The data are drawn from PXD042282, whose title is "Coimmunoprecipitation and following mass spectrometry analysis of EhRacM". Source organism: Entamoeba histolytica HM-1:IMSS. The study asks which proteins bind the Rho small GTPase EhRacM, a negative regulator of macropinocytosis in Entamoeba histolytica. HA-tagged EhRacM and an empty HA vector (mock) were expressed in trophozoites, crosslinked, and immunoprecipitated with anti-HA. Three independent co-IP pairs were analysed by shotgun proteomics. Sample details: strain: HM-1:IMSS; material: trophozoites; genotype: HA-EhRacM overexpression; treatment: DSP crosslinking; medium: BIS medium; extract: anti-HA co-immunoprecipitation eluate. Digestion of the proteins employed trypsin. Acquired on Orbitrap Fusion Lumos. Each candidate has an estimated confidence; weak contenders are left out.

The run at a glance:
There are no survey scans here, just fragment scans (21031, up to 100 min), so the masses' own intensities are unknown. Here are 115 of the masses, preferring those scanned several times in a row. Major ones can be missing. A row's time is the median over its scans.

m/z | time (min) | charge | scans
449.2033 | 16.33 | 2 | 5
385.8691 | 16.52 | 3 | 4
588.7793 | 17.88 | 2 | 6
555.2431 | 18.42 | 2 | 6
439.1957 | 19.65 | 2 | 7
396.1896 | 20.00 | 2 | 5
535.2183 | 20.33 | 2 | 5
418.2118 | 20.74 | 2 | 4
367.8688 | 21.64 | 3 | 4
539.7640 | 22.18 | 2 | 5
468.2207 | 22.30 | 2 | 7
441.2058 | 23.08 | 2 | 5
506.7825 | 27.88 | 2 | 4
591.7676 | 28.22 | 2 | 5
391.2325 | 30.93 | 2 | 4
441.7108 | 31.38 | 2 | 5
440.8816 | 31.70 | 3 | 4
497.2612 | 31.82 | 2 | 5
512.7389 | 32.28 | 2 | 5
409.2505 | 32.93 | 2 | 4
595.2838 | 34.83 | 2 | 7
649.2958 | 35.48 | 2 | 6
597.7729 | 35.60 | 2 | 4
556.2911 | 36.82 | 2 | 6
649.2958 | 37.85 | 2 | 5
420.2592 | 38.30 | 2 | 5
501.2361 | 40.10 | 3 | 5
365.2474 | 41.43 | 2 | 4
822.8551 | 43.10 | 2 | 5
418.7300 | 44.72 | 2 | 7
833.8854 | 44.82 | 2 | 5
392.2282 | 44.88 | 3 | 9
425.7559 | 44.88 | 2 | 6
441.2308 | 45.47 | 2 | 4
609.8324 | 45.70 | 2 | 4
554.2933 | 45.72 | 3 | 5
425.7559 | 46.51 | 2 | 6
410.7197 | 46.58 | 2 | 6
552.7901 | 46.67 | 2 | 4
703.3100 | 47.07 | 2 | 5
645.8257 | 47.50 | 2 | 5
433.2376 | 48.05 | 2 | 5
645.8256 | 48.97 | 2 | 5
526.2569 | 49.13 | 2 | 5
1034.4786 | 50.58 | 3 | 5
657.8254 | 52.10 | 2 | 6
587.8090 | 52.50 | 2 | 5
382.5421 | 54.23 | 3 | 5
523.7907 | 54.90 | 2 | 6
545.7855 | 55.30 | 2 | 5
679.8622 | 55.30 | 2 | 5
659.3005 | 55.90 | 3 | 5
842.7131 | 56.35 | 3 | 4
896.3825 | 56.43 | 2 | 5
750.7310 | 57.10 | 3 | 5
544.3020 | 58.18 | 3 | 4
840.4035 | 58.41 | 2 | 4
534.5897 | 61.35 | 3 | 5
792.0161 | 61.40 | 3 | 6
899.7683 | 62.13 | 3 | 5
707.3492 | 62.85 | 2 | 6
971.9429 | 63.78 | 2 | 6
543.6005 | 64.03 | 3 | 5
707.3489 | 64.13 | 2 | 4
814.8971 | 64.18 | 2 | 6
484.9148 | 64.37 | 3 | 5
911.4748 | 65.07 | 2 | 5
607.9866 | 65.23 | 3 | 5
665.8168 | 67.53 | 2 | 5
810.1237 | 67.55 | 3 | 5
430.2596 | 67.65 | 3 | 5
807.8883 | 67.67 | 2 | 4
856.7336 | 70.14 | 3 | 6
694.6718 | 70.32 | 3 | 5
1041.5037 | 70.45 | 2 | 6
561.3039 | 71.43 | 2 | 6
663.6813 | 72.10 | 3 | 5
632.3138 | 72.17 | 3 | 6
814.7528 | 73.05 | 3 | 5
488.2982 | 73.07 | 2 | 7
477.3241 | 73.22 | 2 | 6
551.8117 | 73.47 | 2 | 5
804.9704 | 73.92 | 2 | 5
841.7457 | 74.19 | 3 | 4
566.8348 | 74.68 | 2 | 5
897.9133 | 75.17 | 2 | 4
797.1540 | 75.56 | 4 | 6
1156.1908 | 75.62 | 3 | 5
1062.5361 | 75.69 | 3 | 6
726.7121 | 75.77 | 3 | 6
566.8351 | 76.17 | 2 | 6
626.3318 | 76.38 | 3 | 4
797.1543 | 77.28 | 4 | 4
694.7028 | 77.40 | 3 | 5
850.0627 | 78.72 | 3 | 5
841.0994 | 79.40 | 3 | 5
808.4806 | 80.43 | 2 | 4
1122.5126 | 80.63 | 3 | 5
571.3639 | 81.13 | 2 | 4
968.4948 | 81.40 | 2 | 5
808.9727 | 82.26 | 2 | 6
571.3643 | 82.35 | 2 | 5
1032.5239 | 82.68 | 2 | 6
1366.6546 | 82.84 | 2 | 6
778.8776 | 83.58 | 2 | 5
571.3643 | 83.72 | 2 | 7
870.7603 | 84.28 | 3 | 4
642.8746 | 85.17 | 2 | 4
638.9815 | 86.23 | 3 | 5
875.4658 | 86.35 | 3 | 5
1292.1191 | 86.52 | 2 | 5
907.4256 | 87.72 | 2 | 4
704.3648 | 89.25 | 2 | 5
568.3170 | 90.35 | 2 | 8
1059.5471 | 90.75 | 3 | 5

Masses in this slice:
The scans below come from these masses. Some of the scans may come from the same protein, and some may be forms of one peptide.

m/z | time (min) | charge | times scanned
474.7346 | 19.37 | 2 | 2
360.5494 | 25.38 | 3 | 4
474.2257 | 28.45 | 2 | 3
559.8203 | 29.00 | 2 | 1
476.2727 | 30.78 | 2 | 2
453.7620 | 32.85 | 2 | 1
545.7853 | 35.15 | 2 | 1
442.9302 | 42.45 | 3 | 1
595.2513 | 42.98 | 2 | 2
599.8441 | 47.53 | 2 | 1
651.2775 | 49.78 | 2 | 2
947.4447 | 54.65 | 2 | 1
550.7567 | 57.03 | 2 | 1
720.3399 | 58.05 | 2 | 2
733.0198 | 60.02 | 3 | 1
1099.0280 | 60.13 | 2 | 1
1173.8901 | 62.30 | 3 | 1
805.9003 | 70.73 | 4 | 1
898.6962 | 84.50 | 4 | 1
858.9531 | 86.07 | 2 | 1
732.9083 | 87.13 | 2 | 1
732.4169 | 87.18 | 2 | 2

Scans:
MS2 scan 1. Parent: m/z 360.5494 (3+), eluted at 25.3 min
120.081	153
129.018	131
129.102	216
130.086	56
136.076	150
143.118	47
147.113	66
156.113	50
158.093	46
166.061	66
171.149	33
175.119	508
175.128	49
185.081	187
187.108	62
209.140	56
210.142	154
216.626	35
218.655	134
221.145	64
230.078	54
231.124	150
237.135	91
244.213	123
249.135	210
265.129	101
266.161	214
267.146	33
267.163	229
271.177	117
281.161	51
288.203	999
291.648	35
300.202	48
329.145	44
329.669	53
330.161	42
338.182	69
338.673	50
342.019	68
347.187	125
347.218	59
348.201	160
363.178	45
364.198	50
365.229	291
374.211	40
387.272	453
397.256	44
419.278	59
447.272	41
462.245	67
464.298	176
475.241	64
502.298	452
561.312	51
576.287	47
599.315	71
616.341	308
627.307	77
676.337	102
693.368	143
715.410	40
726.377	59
Best hit: KHVVNDVIR, 0.99
Peaks accounted for:
288.203,y2+
175.119,y1+
387.272,y3+
502.298,y4+
616.341,y5+
365.229,b3+
266.161,b2+
249.135,b2-NH3+
464.298,b4+
348.201,b3-NH3+
693.368,b6+
347.187,b6++
271.177,y2-NH3+
676.337,b6-NH3+
237.135,internal HV
599.315,y5-NH3+
338.182,b6-H2O++
347.218,b3-H2O+
209.140,internal HV-CO
230.078,internal ND
281.161,b5-NH3++
561.312,b5-NH3+
338.673,b6-NH3++
158.093,y1-NH3+
329.145,internal VND
447.272,b4-NH3+
715.410,y6+

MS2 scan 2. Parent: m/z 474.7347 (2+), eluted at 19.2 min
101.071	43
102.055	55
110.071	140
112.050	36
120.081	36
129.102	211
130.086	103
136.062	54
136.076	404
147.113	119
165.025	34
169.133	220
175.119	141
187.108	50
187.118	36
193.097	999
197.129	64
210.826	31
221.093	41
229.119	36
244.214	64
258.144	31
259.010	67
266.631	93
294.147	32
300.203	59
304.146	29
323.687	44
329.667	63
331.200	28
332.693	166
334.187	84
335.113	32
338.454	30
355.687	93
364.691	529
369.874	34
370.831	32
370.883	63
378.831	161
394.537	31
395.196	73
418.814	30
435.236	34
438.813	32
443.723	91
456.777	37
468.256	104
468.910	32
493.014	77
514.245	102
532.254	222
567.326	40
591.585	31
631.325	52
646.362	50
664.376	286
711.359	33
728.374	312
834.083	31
Best hit: GYPVHTM[+15.9949]K, 0.99
Peaks accounted for:
193.097,a2+
364.691,y6++
136.076,Y immonium
728.374,y6+
664.376,y6-CH4SO+
532.254,y4+
169.133,internal PV-CO
129.102,y1-H2O+
332.693,y6-CH4SO++
110.071,H immonium
147.113,y1+
468.256,y4-CH4SO+
130.086,y1-NH3+
514.245,y4-H2O+
355.687,y6-H2O++
266.631,y4++
334.187,internal PVH
395.196,y3+
197.129,internal PV
631.325,y5+
221.093,b2+
567.326,y5-CH4SO+
435.236,internal PVHT
294.147,y2+
331.200,y3-CH4SO+

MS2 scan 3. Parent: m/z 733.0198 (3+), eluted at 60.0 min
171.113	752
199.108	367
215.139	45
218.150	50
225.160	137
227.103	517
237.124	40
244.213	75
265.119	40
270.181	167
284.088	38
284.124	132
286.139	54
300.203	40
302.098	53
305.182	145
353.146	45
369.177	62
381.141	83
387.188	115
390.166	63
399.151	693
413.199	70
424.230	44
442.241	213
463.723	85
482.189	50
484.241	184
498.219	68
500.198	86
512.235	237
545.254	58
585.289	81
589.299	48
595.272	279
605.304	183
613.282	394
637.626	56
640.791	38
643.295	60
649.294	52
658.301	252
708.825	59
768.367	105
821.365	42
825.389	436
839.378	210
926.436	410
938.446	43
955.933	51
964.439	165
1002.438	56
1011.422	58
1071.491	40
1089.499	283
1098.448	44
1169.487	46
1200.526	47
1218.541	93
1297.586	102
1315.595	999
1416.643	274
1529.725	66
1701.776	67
Best hit: GIVPEGDITPEYTGYYHSAK, 0.99
Peaks accounted for:
1315.595,y11+
171.113,b2+
399.151,internal PEGD
227.103,internal PE
825.389,y7+
926.436,y8+
613.282,internal PEGDIT
199.108,internal TP
1089.499,y9+
1416.643,y12+
658.301,y11++
512.235,internal PEGDI
442.241,y4+
605.304,y5+
270.181,b3+
964.439,y17++
305.182,y3+
284.124,internal PEG
387.188,internal GDIT
768.367,y6+
1297.586,y11-H2O+
1218.541,y10+
463.723,y8++
413.199,y7++
1701.776,y15+
1529.725,y13+
390.166,internal PEY
643.295,y17+++
708.825,y12++
545.254,y9++
286.139,internal GDI
302.098,internal EGD
649.294,y11-H2O++
955.933,y17-NH3++
218.150,y2+
1200.526,y10-H2O+
215.139,internal IT
424.230,y4-H2O+
1071.491,y9-H2O+
237.124,internal YT-CO
265.119,internal YT
284.088,internal EGD-H2O

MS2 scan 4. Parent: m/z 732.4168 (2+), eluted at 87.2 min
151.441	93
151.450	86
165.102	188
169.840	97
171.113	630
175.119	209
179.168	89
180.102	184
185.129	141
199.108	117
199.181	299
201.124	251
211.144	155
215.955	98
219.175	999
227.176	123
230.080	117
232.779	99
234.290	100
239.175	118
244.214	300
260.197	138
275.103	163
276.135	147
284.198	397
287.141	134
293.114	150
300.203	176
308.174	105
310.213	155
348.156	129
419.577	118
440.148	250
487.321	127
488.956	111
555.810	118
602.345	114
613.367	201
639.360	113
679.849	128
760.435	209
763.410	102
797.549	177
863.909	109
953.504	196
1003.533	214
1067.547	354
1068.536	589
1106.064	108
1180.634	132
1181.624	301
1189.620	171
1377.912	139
Best hit: VAIINGFFDNILK, 0.99
Peaks accounted for:
171.113,b2+
284.198,b3+
1067.547,y9+
953.504,y8+
260.197,y2+
1180.634,y10+
487.321,y4+
602.345,y5+

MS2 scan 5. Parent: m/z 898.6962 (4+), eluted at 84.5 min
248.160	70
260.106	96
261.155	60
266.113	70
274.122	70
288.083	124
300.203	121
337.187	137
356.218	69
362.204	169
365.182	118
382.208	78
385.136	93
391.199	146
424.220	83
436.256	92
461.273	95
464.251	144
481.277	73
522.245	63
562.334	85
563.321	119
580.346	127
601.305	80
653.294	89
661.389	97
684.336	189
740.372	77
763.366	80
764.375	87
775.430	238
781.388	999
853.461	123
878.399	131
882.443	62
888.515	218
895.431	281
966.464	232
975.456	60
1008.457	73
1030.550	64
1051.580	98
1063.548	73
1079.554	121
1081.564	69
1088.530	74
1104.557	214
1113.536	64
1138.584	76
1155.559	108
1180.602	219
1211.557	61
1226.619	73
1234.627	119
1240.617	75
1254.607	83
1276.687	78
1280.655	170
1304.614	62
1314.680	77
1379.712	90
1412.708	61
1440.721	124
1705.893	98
Best hit: QGPVVVC[+57.0215]ILDGFGIDKEGPGNC[+57.0215]VTLANPPYYNK, 0.90
Peaks accounted for:
781.388,y6+
895.431,y7+
966.464,y8+
1180.602,y10+
684.336,y5+
391.199,y6++
464.251,b5-NH3+
878.399,y7-NH3+
580.346,b6+
853.461,b8+
1079.554,y9+
563.321,b6-NH3+
365.182,b4-NH3+
260.106,internal VC[+57.0215]
562.334,b6-H2O+
424.220,y3+
382.208,b4+
740.372,b7+
1138.584,b11+
481.277,b5+
266.113,b3-NH3+
274.122,internal C[+57.0215]I
1081.564,b10+
1304.614,y24-H2O++
261.155,y2+

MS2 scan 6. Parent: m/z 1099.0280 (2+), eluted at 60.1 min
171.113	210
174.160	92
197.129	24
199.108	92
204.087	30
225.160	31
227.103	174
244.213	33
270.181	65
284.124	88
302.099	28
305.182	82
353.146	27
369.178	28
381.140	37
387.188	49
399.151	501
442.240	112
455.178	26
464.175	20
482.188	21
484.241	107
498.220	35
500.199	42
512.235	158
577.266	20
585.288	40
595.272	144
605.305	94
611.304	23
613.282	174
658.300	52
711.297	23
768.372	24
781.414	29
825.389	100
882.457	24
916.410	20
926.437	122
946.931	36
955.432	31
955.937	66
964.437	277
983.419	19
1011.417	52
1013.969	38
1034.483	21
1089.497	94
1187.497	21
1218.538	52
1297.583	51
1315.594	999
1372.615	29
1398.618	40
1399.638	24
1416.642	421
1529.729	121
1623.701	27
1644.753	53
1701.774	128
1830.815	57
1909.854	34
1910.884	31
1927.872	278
Same neutral mass as scan 3, in a different charge state and at about the same time. Recurring here: scan 3's y9+, y10+, y11+, y11++, y12+, y13+, y15+ and y17++.
Best hit: GIVPEGDITPEYTGYYHSAK, 0.99
Peaks accounted for:
1315.594,y11+
399.151,internal PEGD
1416.642,y12+
1927.872,y17+
964.437,y17++
171.113,b2+
613.282,internal PEGDIT
227.103,internal PE
512.235,internal PEGDI
1701.774,y15+
926.437,y8+
1529.729,y13+
442.240,y4+
825.389,y7+
1089.497,y9+
605.305,y5+
199.108,internal TP
284.124,internal PEG
305.182,y3+
955.937,y17-H2O++ isotope
270.181,b3+
1830.815,y16+
1644.753,y14+
1218.538,y10+
658.300,y11++
1297.583,y11-H2O+
387.188,internal GDIT
1013.969,y18++
946.931,b17++
1909.854,y17-H2O+
955.432,y17-H2O++
781.414,b8+
302.099,internal EGD
882.457,b9+
768.372,y6+
197.129,internal VP
711.297,internal PEYTGY

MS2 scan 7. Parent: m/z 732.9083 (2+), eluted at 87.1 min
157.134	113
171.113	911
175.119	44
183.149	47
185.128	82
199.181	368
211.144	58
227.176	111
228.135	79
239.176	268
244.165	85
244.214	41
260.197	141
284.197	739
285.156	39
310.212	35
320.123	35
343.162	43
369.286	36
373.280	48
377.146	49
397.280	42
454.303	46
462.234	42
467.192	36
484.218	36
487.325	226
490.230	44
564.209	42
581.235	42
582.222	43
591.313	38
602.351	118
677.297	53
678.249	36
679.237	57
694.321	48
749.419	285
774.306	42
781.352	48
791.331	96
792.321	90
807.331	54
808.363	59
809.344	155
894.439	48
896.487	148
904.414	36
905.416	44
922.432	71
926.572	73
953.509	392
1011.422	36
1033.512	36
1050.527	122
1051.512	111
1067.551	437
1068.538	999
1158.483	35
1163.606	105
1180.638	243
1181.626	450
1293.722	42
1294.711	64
Compared with scan 4, this peptide measures about 0.98 Da heavier. The peaks in common include that scan's b2+, b3+, y2+, y4+, y5+ and y8+. Shifted by that mass: that scan's y9+ to 1068.538, y10+ to 1181.626.
Best hit: VAIIN[+0.9840]GFFDNILK, 0.99
Peaks accounted for:
1068.538,y9+
171.113,b2+
284.197,b3+
1181.626,y10+
953.509,y8+
199.181,internal II-CO
749.419,y6+
487.325,y4+
896.487,y7+
260.197,y2+
1050.527,y9-H2O+
602.351,y5+
157.134,internal AI-CO
1051.512,y9-NH3+
227.176,internal II
1163.606,y10-H2O+
185.128,internal AI
228.135,internal NI
1294.711,y11+
377.146,internal FDN
373.280,y3+
490.230,internal FDNI
343.162,internal DNI
397.280,b4+
591.313,y10++
467.192,internal N[+0.9840]GFF
369.286,a4+
320.123,internal N[+0.9840]GF

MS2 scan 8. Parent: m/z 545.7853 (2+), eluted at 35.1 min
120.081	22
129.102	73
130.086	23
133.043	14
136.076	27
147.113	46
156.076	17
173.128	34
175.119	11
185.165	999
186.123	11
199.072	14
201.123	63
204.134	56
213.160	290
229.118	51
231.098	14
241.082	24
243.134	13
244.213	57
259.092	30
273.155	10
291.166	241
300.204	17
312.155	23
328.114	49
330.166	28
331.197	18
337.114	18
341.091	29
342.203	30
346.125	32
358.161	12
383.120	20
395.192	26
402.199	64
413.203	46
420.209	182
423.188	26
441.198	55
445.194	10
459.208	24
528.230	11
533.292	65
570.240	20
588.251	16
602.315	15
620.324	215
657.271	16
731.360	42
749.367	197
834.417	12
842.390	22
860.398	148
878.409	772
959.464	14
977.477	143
Best hit: LVEESIESGK, 0.99
Peaks accounted for:
185.165,a2+
878.409,y8+
213.160,b2+
291.166,y3+
620.324,y6+
749.367,y7+
420.209,y4+
860.398,y8-H2O+
977.477,y9+
129.102,y1-H2O+
533.292,y5+
402.199,y4-H2O+
201.123,internal SI
204.134,y2+
229.118,internal VE
328.114,internal EES-H2O
147.113,y1+
731.360,y7-H2O+
173.128,internal SI-CO
346.125,internal EES
259.092,internal EE
342.203,b3+
330.166,internal ESI
459.208,internal EESI
241.082,internal EE-H2O
312.155,internal ESI-H2O
130.086,y1-NH3+
602.315,y6-H2O+
231.098,internal EE-CO
959.464,y9-H2O+
243.134,internal IE
358.161,internal VEE
186.123,y2-H2O+
273.155,y3-H2O+
445.194,internal VEES

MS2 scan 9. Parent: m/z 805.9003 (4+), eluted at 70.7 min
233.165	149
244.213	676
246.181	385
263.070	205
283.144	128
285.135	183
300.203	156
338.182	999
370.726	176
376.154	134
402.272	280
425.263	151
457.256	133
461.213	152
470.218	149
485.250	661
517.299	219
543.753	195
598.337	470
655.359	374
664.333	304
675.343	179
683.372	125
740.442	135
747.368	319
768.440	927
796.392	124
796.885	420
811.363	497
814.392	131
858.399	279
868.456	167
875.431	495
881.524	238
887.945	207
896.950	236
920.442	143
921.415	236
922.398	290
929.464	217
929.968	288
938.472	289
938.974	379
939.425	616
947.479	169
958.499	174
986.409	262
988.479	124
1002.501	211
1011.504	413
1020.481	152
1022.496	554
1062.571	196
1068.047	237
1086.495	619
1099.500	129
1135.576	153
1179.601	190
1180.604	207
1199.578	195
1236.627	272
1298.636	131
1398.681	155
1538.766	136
Best hit: TVHFIGLLSDGNVHSNTTQLFQM[+15.9949]M[+15.9949]DGVVK, 0.99
Peaks accounted for:
338.182,b3+
768.440,b7+
485.250,b4+
1086.495,y9+
939.425,y8+
1022.496,y9-CH4SO+
811.363,y7+
875.431,y8-CH4SO+
598.337,b5+
1011.504,b19++
246.181,y2+
938.974,b18-H2O++ isotope
655.359,b6+
747.368,y7-CH4SO+
664.333,y6+
922.398,y8-NH3+
938.472,b18-H2O++
402.272,y4+
1236.627,b12-H2O+
881.524,b8+
1068.047,b20++
921.415,y8-H2O+
896.950,b17++
517.299,y5+
1002.501,b19-H2O++
887.945,b17-H2O++
263.070,internal M[+15.9949]D
543.753,y9++
1199.578,y10+
285.135,internal HF
947.479,b18++
1135.576,y10-CH4SO+
461.213,y8-H2O++
470.218,y8++
740.442,a7+
457.256,a4+

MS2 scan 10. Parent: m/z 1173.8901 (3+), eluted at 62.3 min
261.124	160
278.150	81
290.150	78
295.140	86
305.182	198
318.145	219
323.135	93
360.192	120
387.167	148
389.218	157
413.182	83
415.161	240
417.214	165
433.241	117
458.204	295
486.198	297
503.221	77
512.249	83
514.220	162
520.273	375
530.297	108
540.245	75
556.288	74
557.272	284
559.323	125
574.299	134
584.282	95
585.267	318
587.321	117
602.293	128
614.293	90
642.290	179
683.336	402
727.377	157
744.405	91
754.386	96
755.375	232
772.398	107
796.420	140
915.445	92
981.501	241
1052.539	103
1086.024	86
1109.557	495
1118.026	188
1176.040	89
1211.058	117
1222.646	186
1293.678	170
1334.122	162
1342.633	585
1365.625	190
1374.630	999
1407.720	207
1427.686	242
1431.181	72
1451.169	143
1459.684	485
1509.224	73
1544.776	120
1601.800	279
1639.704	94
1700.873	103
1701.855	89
Best hit: ANGPYVGLPTEADM[+15.9949]GNSEVGHNALGAGQIYSQGTK, 0.98
Peaks accounted for:
1374.630,y27++
1342.633,y27-CH4SO++
1109.557,y11+
1459.684,y29++
683.336,y6+
520.273,y5+
585.267,b6-NH3+
486.198,b5-NH3+
1601.800,y16+
1427.686,y29-CH4SO++
981.501,y9+
755.375,b8-NH3+
318.145,internal GPY
1407.720,y14+
305.182,y3+
1365.625,y27-H2O++
1118.026,y22++
1222.646,y12+
642.290,b7-NH3+
1293.678,y13+
417.214,internal GPYV
261.124,internal PY
1451.169,y29-NH3++
796.420,y7+
574.299,a6+
602.293,b6+
1544.776,y15+
360.192,internal PYV
1211.058,y24++
433.241,y4+
530.297,internal PYVGL
772.398,b8+
1052.539,y10+
1700.873,y17+
754.386,b8-H2O+
584.282,b6-H2O+
323.135,b4-NH3+
744.405,a8+
1086.024,y22-CH4SO++
503.221,b5+
1509.224,y30++
1431.181,y28++

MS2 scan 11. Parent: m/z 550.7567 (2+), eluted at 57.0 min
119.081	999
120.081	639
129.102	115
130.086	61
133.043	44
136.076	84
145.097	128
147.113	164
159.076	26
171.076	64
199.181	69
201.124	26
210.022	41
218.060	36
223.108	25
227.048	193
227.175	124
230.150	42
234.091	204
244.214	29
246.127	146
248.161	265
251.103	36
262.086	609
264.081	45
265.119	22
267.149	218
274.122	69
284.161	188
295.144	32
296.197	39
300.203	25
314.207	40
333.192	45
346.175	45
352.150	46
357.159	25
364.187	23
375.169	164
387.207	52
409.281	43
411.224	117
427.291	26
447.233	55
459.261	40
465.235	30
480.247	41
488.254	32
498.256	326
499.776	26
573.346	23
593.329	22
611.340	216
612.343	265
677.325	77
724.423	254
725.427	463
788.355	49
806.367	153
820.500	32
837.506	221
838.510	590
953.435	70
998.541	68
Best hit: FFETENWK, 0.99
Peaks accounted for:
120.081,F immonium
267.149,a2+
147.113,y1+
806.367,y6+
129.102,y1-H2O+
677.325,y5+
953.435,y7+
130.086,y1-NH3+
447.233,y3+
788.355,y6-H2O+
333.192,y2+
295.144,b2+

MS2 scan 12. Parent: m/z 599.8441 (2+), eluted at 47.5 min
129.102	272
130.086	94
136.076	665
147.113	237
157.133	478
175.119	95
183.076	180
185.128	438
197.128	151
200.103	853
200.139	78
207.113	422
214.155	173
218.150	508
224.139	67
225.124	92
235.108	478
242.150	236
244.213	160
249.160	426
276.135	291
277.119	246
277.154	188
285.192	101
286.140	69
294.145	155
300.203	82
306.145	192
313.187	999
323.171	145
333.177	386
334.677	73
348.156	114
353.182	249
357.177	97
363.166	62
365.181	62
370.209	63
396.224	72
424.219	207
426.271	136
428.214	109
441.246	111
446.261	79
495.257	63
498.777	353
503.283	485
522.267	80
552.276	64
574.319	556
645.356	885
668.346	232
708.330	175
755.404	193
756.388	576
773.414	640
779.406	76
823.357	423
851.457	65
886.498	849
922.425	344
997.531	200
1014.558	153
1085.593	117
Best hit: LAQLQAAGIDAK, 0.99
Peaks accounted for:
313.187,b3+
645.356,y7+
200.103,internal AQ
886.498,y9+
773.414,y8+
756.388,y8-NH3+
574.319,y6+
218.150,y2+
503.283,y5+
157.133,a2+
185.128,b2+
333.177,y3+
498.777,y10-H2O++
129.102,y1-H2O+
147.113,y1+
242.150,internal QL
997.531,y10-NH3+
755.404,y8-H2O+
214.155,internal QL-CO
1014.558,y10+
426.271,b4+
1085.593,y11+
441.246,internal AQLQ
285.192,a3+
357.177,internal AGID
130.086,y1-NH3+
446.261,y4+
200.139,y2-H2O+
286.140,internal GID
370.209,internal QLQ

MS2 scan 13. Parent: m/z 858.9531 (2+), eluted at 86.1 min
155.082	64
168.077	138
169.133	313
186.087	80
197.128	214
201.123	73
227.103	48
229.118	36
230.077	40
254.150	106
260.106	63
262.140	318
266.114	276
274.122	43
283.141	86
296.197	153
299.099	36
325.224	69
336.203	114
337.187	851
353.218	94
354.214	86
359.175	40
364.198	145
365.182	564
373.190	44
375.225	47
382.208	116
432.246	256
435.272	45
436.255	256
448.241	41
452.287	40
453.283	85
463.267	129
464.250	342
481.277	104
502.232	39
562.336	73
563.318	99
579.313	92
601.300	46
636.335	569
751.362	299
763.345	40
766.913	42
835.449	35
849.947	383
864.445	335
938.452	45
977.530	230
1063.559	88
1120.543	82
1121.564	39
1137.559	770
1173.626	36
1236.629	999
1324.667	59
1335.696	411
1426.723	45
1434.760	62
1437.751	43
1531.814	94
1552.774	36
Best hit: QGPVVVC[+57.0215]ILDGFGIDK, 0.99
Peaks accounted for:
1236.629,y11+
1137.559,y10+
636.335,y6+
365.182,b4-NH3+
1335.696,y12+
849.947,precursor-H2O++
464.250,b5-NH3+
864.445,y8+
262.140,y2+
169.133,internal PV-CO
751.362,y7+
266.114,b3-NH3+
432.246,y4+
977.530,y9+
197.128,internal PV
296.197,internal PVV
364.198,b4-H2O+
168.077,b2-H2O+
463.267,b5-H2O+
382.208,b4+
254.150,internal GPV
481.277,b5+
563.318,b6-NH3+
1531.814,y14+
353.218,internal GPVV
579.313,y5+
1063.559,b10-H2O+
283.141,b3+
354.214,a4+
453.283,a5+
1120.543,y10-NH3+
186.087,b2+
562.336,b6-H2O+
201.123,internal LD-CO
155.082,internal GP
260.106,internal VC[+57.0215]
1434.760,y13+
1324.667,b13-H2O+
375.225,y3+
373.190,internal VC[+57.0215]I
274.122,internal C[+57.0215]I
1437.751,b14-H2O+
359.175,internal VVC[+57.0215]
502.232,internal C[+57.0215]ILD
1121.564,b11-NH3+
229.118,internal LD
1552.774,b15-H2O+
835.449,b8-H2O+

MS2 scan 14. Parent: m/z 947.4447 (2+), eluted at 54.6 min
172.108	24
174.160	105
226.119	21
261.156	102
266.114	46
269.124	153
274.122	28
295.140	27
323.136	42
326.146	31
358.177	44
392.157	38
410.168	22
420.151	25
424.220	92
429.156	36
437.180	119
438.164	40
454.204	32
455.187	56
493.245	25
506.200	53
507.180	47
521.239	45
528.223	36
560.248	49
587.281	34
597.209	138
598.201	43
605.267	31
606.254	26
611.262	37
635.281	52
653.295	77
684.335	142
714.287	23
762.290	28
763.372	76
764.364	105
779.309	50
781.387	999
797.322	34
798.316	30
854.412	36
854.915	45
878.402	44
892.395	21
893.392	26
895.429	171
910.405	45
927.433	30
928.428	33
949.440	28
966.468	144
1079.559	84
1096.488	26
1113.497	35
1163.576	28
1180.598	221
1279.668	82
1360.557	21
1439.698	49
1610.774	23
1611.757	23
Compared with scan 5, the neutral mass is about 1697.88 Da lighter. The peaks in common include scan 5's y2+, y3+, y5+, y6+, y7+, y8+, y9+ and y10+.
Best hit: EGPGNC[+57.0215]VTLANPPYYNK, 0.99
Peaks accounted for:
781.387,y6+
1180.598,y10+
895.429,y7+
269.124,internal PGN
966.468,y8+
684.335,y5+
597.209,b6-H2O+
437.180,b5-H2O+
764.364,y6-NH3+
261.156,y2+
424.220,y3+
1079.559,y9+
1279.668,y11+
455.187,b5+
635.281,internal PPYYN
1439.698,y12+
266.114,b3-H2O+
521.239,internal PPYY
854.915,y15++ isotope
910.405,b9-H2O+
358.177,internal PPY
878.402,y7-NH3+
323.136,b4-H2O+
438.164,b5-NH3+
528.223,internal PGNC[+57.0215]V
429.156,internal PGNC[+57.0215]
854.412,y15++
1113.497,b11+
587.281,y4+
797.322,b8-H2O+
928.428,b9+
326.146,internal GPGN
798.316,b8-NH3+
949.440,y8-NH3+
1163.576,y10-NH3+
1610.774,y14+
714.287,b7+

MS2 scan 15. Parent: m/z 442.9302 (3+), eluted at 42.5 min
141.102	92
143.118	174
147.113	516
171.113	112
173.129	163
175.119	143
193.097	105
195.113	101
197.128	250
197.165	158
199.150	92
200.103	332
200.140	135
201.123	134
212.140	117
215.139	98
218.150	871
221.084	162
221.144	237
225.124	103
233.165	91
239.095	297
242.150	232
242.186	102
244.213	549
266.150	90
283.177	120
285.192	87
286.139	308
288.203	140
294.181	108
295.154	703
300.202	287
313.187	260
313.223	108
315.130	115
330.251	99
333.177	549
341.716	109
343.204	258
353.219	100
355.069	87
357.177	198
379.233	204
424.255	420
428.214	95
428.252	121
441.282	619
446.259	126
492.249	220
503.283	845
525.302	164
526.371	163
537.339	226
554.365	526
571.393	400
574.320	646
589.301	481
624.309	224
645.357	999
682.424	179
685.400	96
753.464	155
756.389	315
Relative to scan 12, the neutral mass is about 128.10 Da heavier. Shared peaks include scan 12's y1+, y2+, y3+, y4+, y5+, y6+ and y7+. Moved by the same mass: scan 12's b2+ to 313.223 (b3+ here), b3+ to 441.282 (b4+ here), b4+ to 554.365 (b5+ here).
Best hit: KLAQLQAAGIDAK, 0.99
Peaks accounted for:
645.357,y7+
218.150,y2+
503.283,y5+
574.320,y6+
441.282,b4+
333.177,y3+
554.365,b5+
147.113,y1+
424.255,b4-NH3+
200.103,internal AQ
756.389,y8-NH3+
286.139,internal GID
313.187,internal LAQ
221.144,b4++
242.150,internal QL
537.339,b5-NH3+
357.177,internal AGID
682.424,b6+
143.118,internal GI-CO
526.371,a5+
753.464,b7+
200.140,y2-H2O+
201.123,y2-NH3+
446.259,y4+
428.252,y4-H2O+
212.140,b4-H2O++
171.113,internal GI
341.716,b6++
313.223,b3+
242.186,b2+

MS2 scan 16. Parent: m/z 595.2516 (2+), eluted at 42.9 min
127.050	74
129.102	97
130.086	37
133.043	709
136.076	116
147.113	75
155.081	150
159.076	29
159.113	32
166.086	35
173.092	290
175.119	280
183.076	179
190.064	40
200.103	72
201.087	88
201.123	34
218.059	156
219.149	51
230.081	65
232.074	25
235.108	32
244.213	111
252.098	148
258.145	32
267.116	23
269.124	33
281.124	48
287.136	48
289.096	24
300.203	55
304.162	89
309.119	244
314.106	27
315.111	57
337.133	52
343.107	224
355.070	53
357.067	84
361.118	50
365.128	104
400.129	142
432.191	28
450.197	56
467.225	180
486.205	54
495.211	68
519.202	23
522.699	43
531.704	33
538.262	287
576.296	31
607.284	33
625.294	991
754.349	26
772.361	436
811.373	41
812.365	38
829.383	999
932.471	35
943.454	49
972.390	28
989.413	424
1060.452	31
Best hit: EAC[+57.0215]GFSAYER, 0.99
Peaks accounted for:
829.383,y7+
625.294,y5+
133.043,C(cam) immonium
772.361,y6+
989.413,y8+
173.092,a2+
538.262,y4+
175.119,y1+
343.107,b3-H2O+
467.225,y3+
183.076,b2-H2O+
218.059,internal C[+57.0215]G
400.129,b4-H2O+
136.076,Y immonium
365.128,internal C[+57.0215]GF
304.162,y2+
201.087,b2+
495.211,y8++
450.197,y3-NH3+
486.205,y8-H2O++
361.118,b3+
287.136,y2-NH3+
811.373,y7-H2O+
190.064,internal C[+57.0215]G-CO
812.365,y7-NH3+
607.284,y5-H2O+
235.108,internal FS
1060.452,y9+
159.076,internal SA
972.390,y8-NH3+
754.349,y6-H2O+
232.074,internal AC[+57.0215]
289.096,internal AC[+57.0215]G

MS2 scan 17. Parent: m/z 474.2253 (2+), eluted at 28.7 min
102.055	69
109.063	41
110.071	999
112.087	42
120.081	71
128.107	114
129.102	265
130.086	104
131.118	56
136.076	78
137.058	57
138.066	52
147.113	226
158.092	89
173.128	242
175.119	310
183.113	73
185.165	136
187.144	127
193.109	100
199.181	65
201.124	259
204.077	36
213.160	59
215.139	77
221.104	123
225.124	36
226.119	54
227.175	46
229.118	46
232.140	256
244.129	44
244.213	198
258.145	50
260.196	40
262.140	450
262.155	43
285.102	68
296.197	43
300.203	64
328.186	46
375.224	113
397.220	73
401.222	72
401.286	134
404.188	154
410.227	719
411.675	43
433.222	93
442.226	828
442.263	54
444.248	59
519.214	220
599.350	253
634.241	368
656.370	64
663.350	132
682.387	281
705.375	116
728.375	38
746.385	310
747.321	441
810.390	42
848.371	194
Best hit: HM[+15.9949]M[+15.9949]DLLR, 0.99
Peaks accounted for:
110.071,H immonium
442.226,precursor-CH4SO++
746.385,y6-CH4SO+
175.119,y1+
599.350,y5-CH4SO+
401.286,y3+
663.350,y5+
221.104,b2-CH4SO+
158.092,y1-NH3+
285.102,b2+
810.390,y6+
112.087,R-NH3 immonium

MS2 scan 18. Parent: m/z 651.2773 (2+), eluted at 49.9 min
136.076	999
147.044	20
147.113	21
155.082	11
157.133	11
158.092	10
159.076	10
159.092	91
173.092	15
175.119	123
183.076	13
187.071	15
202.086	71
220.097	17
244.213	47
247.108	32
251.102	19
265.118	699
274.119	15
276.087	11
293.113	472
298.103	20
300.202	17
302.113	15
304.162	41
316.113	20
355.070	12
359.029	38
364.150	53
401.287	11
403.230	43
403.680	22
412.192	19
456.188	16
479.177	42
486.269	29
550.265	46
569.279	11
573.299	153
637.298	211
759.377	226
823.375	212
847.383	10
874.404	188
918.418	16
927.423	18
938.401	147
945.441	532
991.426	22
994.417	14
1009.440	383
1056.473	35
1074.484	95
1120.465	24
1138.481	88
Best hit: YEADWSM[+15.9949]VER, 0.99
Peaks accounted for:
136.076,Y immonium
265.118,a2+
945.441,y8-CH4SO+
293.113,b2+
1009.440,y8+
759.377,y6-CH4SO+
823.375,y6+
637.298,y5+
874.404,y7-CH4SO+
573.299,y5-CH4SO+
938.401,y7+
175.119,y1+
1074.484,y9-CH4SO+
159.092,W immonium
1138.481,y9+
364.150,b3+
550.265,y4+
403.230,y3+
479.177,b4+
304.162,y2+
486.269,y4-CH4SO+
1120.465,y9-H2O+
403.680,y6-NH3++
991.426,y8-H2O+
298.103,internal EAD-H2O
316.113,internal EAD
412.192,y6++
302.113,internal DW
187.071,internal AD
274.119,internal WS
159.076,internal AD-CO
158.092,y1-NH3+

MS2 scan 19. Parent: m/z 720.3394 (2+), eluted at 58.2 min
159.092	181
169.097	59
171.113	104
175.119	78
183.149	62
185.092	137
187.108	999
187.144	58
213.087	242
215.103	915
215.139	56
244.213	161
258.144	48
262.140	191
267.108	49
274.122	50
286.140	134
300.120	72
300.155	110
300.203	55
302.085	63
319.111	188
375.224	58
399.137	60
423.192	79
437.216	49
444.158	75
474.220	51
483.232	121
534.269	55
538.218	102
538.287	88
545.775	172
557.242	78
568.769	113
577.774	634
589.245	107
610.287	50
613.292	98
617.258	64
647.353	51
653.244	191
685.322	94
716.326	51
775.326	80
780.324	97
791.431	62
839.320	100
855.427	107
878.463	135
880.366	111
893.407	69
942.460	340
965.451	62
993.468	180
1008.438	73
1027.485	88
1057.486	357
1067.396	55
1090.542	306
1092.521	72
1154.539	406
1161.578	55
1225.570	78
Best hit: DVAPDSGLM[+15.9949]YIDK, 0.99
Peaks accounted for:
187.108,a2+
215.103,b2+
577.774,y10++
1154.539,y10+
1057.486,y9+
942.460,y8+
1090.542,y10-CH4SO+
213.087,internal PD
262.140,y2+
545.775,y10-CH4SO++
185.092,internal PD-CO
878.463,y8-CH4SO+
286.140,b3+
568.769,y10-H2O++
855.427,y7+
171.113,internal VA
613.292,y11++
685.322,y5+
538.287,y4+
1225.570,y11+
300.120,internal PDS
617.258,internal PDSGLM[+15.9949]
791.431,y7-CH4SO+
169.097,internal AP
375.224,y3+
1161.578,y11-CH4SO+
258.144,a3+

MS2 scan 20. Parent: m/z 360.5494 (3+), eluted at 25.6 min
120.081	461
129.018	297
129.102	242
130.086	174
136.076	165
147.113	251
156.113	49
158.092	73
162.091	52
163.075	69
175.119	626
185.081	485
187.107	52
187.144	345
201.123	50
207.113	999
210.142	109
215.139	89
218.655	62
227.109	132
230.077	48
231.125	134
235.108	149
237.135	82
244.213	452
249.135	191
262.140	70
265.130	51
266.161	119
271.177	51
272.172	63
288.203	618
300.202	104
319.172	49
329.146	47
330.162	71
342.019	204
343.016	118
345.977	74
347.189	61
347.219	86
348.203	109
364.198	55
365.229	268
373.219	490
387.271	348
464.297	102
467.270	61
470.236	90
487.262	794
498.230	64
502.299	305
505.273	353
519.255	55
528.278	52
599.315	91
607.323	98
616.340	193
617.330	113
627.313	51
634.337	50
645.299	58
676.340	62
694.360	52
Same precursor as scan 1 and at about the same time. The peaks in common include scan 1's b3+, b4+, b6++, y1+, y2+, y3+, y4+ and y5+.
Best hit: KHVVNDVIR, 0.99
Peaks accounted for:
175.119,y1+
288.203,y2+
387.271,y3+
502.299,y4+
365.229,b3+
616.340,y5+
249.135,b2-NH3+
266.161,b2+
348.203,b3-NH3+
464.297,b4+
599.315,y5-NH3+
347.219,b3-H2O+
158.092,y1-NH3+
676.340,b6-NH3+
347.189,b6++
467.270,y8-H2O++
271.177,y2-NH3+
329.146,internal VND

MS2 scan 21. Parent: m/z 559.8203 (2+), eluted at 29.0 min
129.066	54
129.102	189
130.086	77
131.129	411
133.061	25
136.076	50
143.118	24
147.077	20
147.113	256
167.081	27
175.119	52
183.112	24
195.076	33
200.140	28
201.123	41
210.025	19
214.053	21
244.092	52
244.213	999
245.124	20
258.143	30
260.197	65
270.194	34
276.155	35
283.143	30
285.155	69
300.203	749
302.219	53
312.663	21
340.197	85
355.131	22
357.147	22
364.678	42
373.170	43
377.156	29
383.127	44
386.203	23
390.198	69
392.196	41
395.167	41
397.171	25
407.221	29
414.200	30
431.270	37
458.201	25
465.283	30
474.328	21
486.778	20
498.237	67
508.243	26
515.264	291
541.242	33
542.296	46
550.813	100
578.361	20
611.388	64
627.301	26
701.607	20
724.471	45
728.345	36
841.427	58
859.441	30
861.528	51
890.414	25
Best hit: EQHLHTIIK, 0.99
Peaks accounted for:
147.113,y1+
129.102,y1-H2O+
550.813,precursor-H2O++
130.086,y1-NH3+
260.197,y2+
611.388,y5+
841.427,b7-H2O+
861.528,y7+
724.471,y6+
364.678,b6-H2O++
395.167,b3+
431.270,y7++
728.345,b6-H2O+
859.441,b7+
465.283,internal LHTI
377.156,b3-H2O+
627.301,b5-H2O+
474.328,y4+

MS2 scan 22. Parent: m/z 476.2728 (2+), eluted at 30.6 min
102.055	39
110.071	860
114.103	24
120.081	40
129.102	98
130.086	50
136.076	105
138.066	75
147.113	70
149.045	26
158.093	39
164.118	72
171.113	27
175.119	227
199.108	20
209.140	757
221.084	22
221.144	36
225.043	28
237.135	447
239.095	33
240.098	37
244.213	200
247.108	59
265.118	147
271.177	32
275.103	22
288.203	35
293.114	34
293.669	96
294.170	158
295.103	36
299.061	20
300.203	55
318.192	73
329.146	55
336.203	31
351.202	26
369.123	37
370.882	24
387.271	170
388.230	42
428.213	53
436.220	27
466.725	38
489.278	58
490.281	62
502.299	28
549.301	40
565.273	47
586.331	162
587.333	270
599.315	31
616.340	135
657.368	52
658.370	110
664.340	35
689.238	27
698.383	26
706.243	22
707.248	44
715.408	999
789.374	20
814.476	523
Against scan 1, this peptide measures about 128.10 Da lighter. Shared peaks include scan 1's y1+, y2+, y3+, y4+, y5+ and y6+. Shifted by that mass: scan 1's b3+ to 237.135 (b2+ here), b4+ to 336.203 (b3+ here), b6+ to 565.273 (b5+ here).
Best hit: HVVNDVIR, 0.99
Peaks accounted for:
715.408,y6+
110.071,H immonium
209.140,a2+
814.476,y7+
237.135,b2+
175.119,y1+
387.271,y3+
616.340,y5+
318.192,b3-H2O+
329.146,internal VND
428.213,internal VVND
565.273,b5+
158.093,y1-NH3+
664.340,b6+
288.203,y2+
271.177,y2-NH3+
599.315,y5-NH3+
336.203,b3+
502.299,y4+
698.383,y6-NH3+
Likely interfering peptide: EYAPTVNR, charge 2, m/z 475.24; its peaks: b2+ 293.114, y3+ 388.230, y4+ 489.278, y5+ 586.331, y6+ 657.368

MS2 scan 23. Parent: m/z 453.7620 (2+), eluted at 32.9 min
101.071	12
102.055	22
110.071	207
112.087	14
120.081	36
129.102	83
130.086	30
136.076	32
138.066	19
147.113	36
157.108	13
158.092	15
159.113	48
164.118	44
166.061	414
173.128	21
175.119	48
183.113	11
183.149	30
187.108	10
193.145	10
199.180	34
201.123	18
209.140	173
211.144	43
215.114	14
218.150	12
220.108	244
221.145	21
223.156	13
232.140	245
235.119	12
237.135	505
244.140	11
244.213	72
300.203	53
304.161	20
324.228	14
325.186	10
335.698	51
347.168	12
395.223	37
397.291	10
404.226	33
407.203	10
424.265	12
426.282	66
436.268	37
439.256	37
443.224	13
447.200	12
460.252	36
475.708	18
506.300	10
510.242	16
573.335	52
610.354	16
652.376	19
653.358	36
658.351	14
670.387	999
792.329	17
Best hit: VHPLLDGR, 0.99
Peaks accounted for:
670.387,y6+
237.135,b2+
232.140,y2+
110.071,H immonium
209.140,a2+
573.335,y5+
335.698,y6++
175.119,y1+
211.144,internal PL
395.223,y7-H2O++
439.256,internal PLLD
460.252,y4+
653.358,y6-NH3+
404.226,y7++
183.149,internal PL-CO
652.376,y6-H2O+
158.092,y1-NH3+
324.228,internal PLL
112.087,R-NH3 immonium
215.114,y2-NH3+
443.224,y4-NH3+
157.108,y1-H2O+
235.119,internal HP
347.168,y3+

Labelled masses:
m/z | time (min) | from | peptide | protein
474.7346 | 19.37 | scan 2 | GYPVHTM[+15.9949]K | 60S ribosomal protein L36, putative (C4LZH1)
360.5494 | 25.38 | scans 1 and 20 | KHVVNDVIR | 60S ribosomal protein L36, putative (C4LZH1)
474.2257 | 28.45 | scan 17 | HM[+15.9949]M[+15.9949]DLLR | 60S ribosomal protein L36, putative (C4LZH1)
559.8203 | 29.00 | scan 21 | EQHLHTIIK | phosphoglycerate mutase (2,3-diphosphoglycerate-independent) (C4LTW4)
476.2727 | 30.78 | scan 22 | HVVNDVIR | 60S ribosomal protein L36, putative (C4LZH1)
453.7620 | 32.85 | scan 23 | VHPLLDGR | phosphoglycerate mutase (2,3-diphosphoglycerate-independent) (C4LTW4)
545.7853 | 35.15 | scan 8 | LVEESIESGK | phosphoglycerate mutase (2,3-diphosphoglycerate-independent) (C4LTW4)
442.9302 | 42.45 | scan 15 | KLAQLQAAGIDAK | phosphoglycerate mutase (2,3-diphosphoglycerate-independent) (C4LTW4)
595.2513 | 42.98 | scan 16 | EAC[+57.0215]GFSAYER | 60S ribosomal protein L36, putative (C4LZH1)
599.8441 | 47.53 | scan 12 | LAQLQAAGIDAK | phosphoglycerate mutase (2,3-diphosphoglycerate-independent) (C4LTW4)
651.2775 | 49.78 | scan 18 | YEADWSM[+15.9949]VER | phosphoglycerate mutase (2,3-diphosphoglycerate-independent) (C4LTW4)
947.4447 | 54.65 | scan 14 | EGPGNC[+57.0215]VTLANPPYYNK | phosphoglycerate mutase (2,3-diphosphoglycerate-independent) (C4LTW4)
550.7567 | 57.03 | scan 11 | FFETENWK | phosphoglycerate mutase (2,3-diphosphoglycerate-independent) (C4LTW4)
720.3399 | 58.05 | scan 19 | DVAPDSGLM[+15.9949]YIDK | phosphoglycerate mutase (2,3-diphosphoglycerate-independent) (C4LTW4)
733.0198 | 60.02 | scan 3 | GIVPEGDITPEYTGYYHSAK | phosphoglycerate mutase (2,3-diphosphoglycerate-independent) (C4LTW4)
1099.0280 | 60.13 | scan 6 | GIVPEGDITPEYTGYYHSAK | phosphoglycerate mutase (2,3-diphosphoglycerate-independent) (C4LTW4)
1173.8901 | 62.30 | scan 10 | ANGPYVGLPTEADM[+15.9949]GNSEVGHNALGAGQIYSQGTK | phosphoglycerate mutase (2,3-diphosphoglycerate-independent) (C4LTW4)
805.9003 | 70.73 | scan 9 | TVHFIGLLSDGNVHSNTTQLFQM[+15.9949]M[+15.9949]DGVVK | phosphoglycerate mutase (2,3-diphosphoglycerate-independent) (C4LTW4)
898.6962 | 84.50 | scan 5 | QGPVVVC[+57.0215]ILDGFGIDKEGPGNC[+57.0215]VTLANPPYYNK | phosphoglycerate mutase (2,3-diphosphoglycerate-independent) (C4LTW4)
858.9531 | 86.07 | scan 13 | QGPVVVC[+57.0215]ILDGFGIDK | phosphoglycerate mutase (2,3-diphosphoglycerate-independent) (C4LTW4)
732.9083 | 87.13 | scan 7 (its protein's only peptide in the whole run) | VAIIN[+0.9840]GFFDNILK | Uncharacterized protein (C4M186) (rests on one peptide)
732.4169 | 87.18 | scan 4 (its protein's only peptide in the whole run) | VAIINGFFDNILK | Uncharacterized protein (C4M186) (rests on one peptide)

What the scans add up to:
- Scans 1, 2, 16, 17, 20 and 22: 5 peptides of 60S ribosomal protein L36, putative (EHI_124330, C4LZH1). These scans cover residues 12-19 and 31-56 of its 104 residues.
- Scans 3, 5, 6, 8, 9, 10, 11, 12, 13, 14, 15, 18, 19, 21 and 23: 14 peptides of phosphoglycerate mutase (2,3-diphosphoglycerate-independent) (EHI_050940, C4LTW4). These scans cover residues 14-46, 53-114, 126-154, 162-182, 186-198, 213-222 and 230-249 of its 555 residues.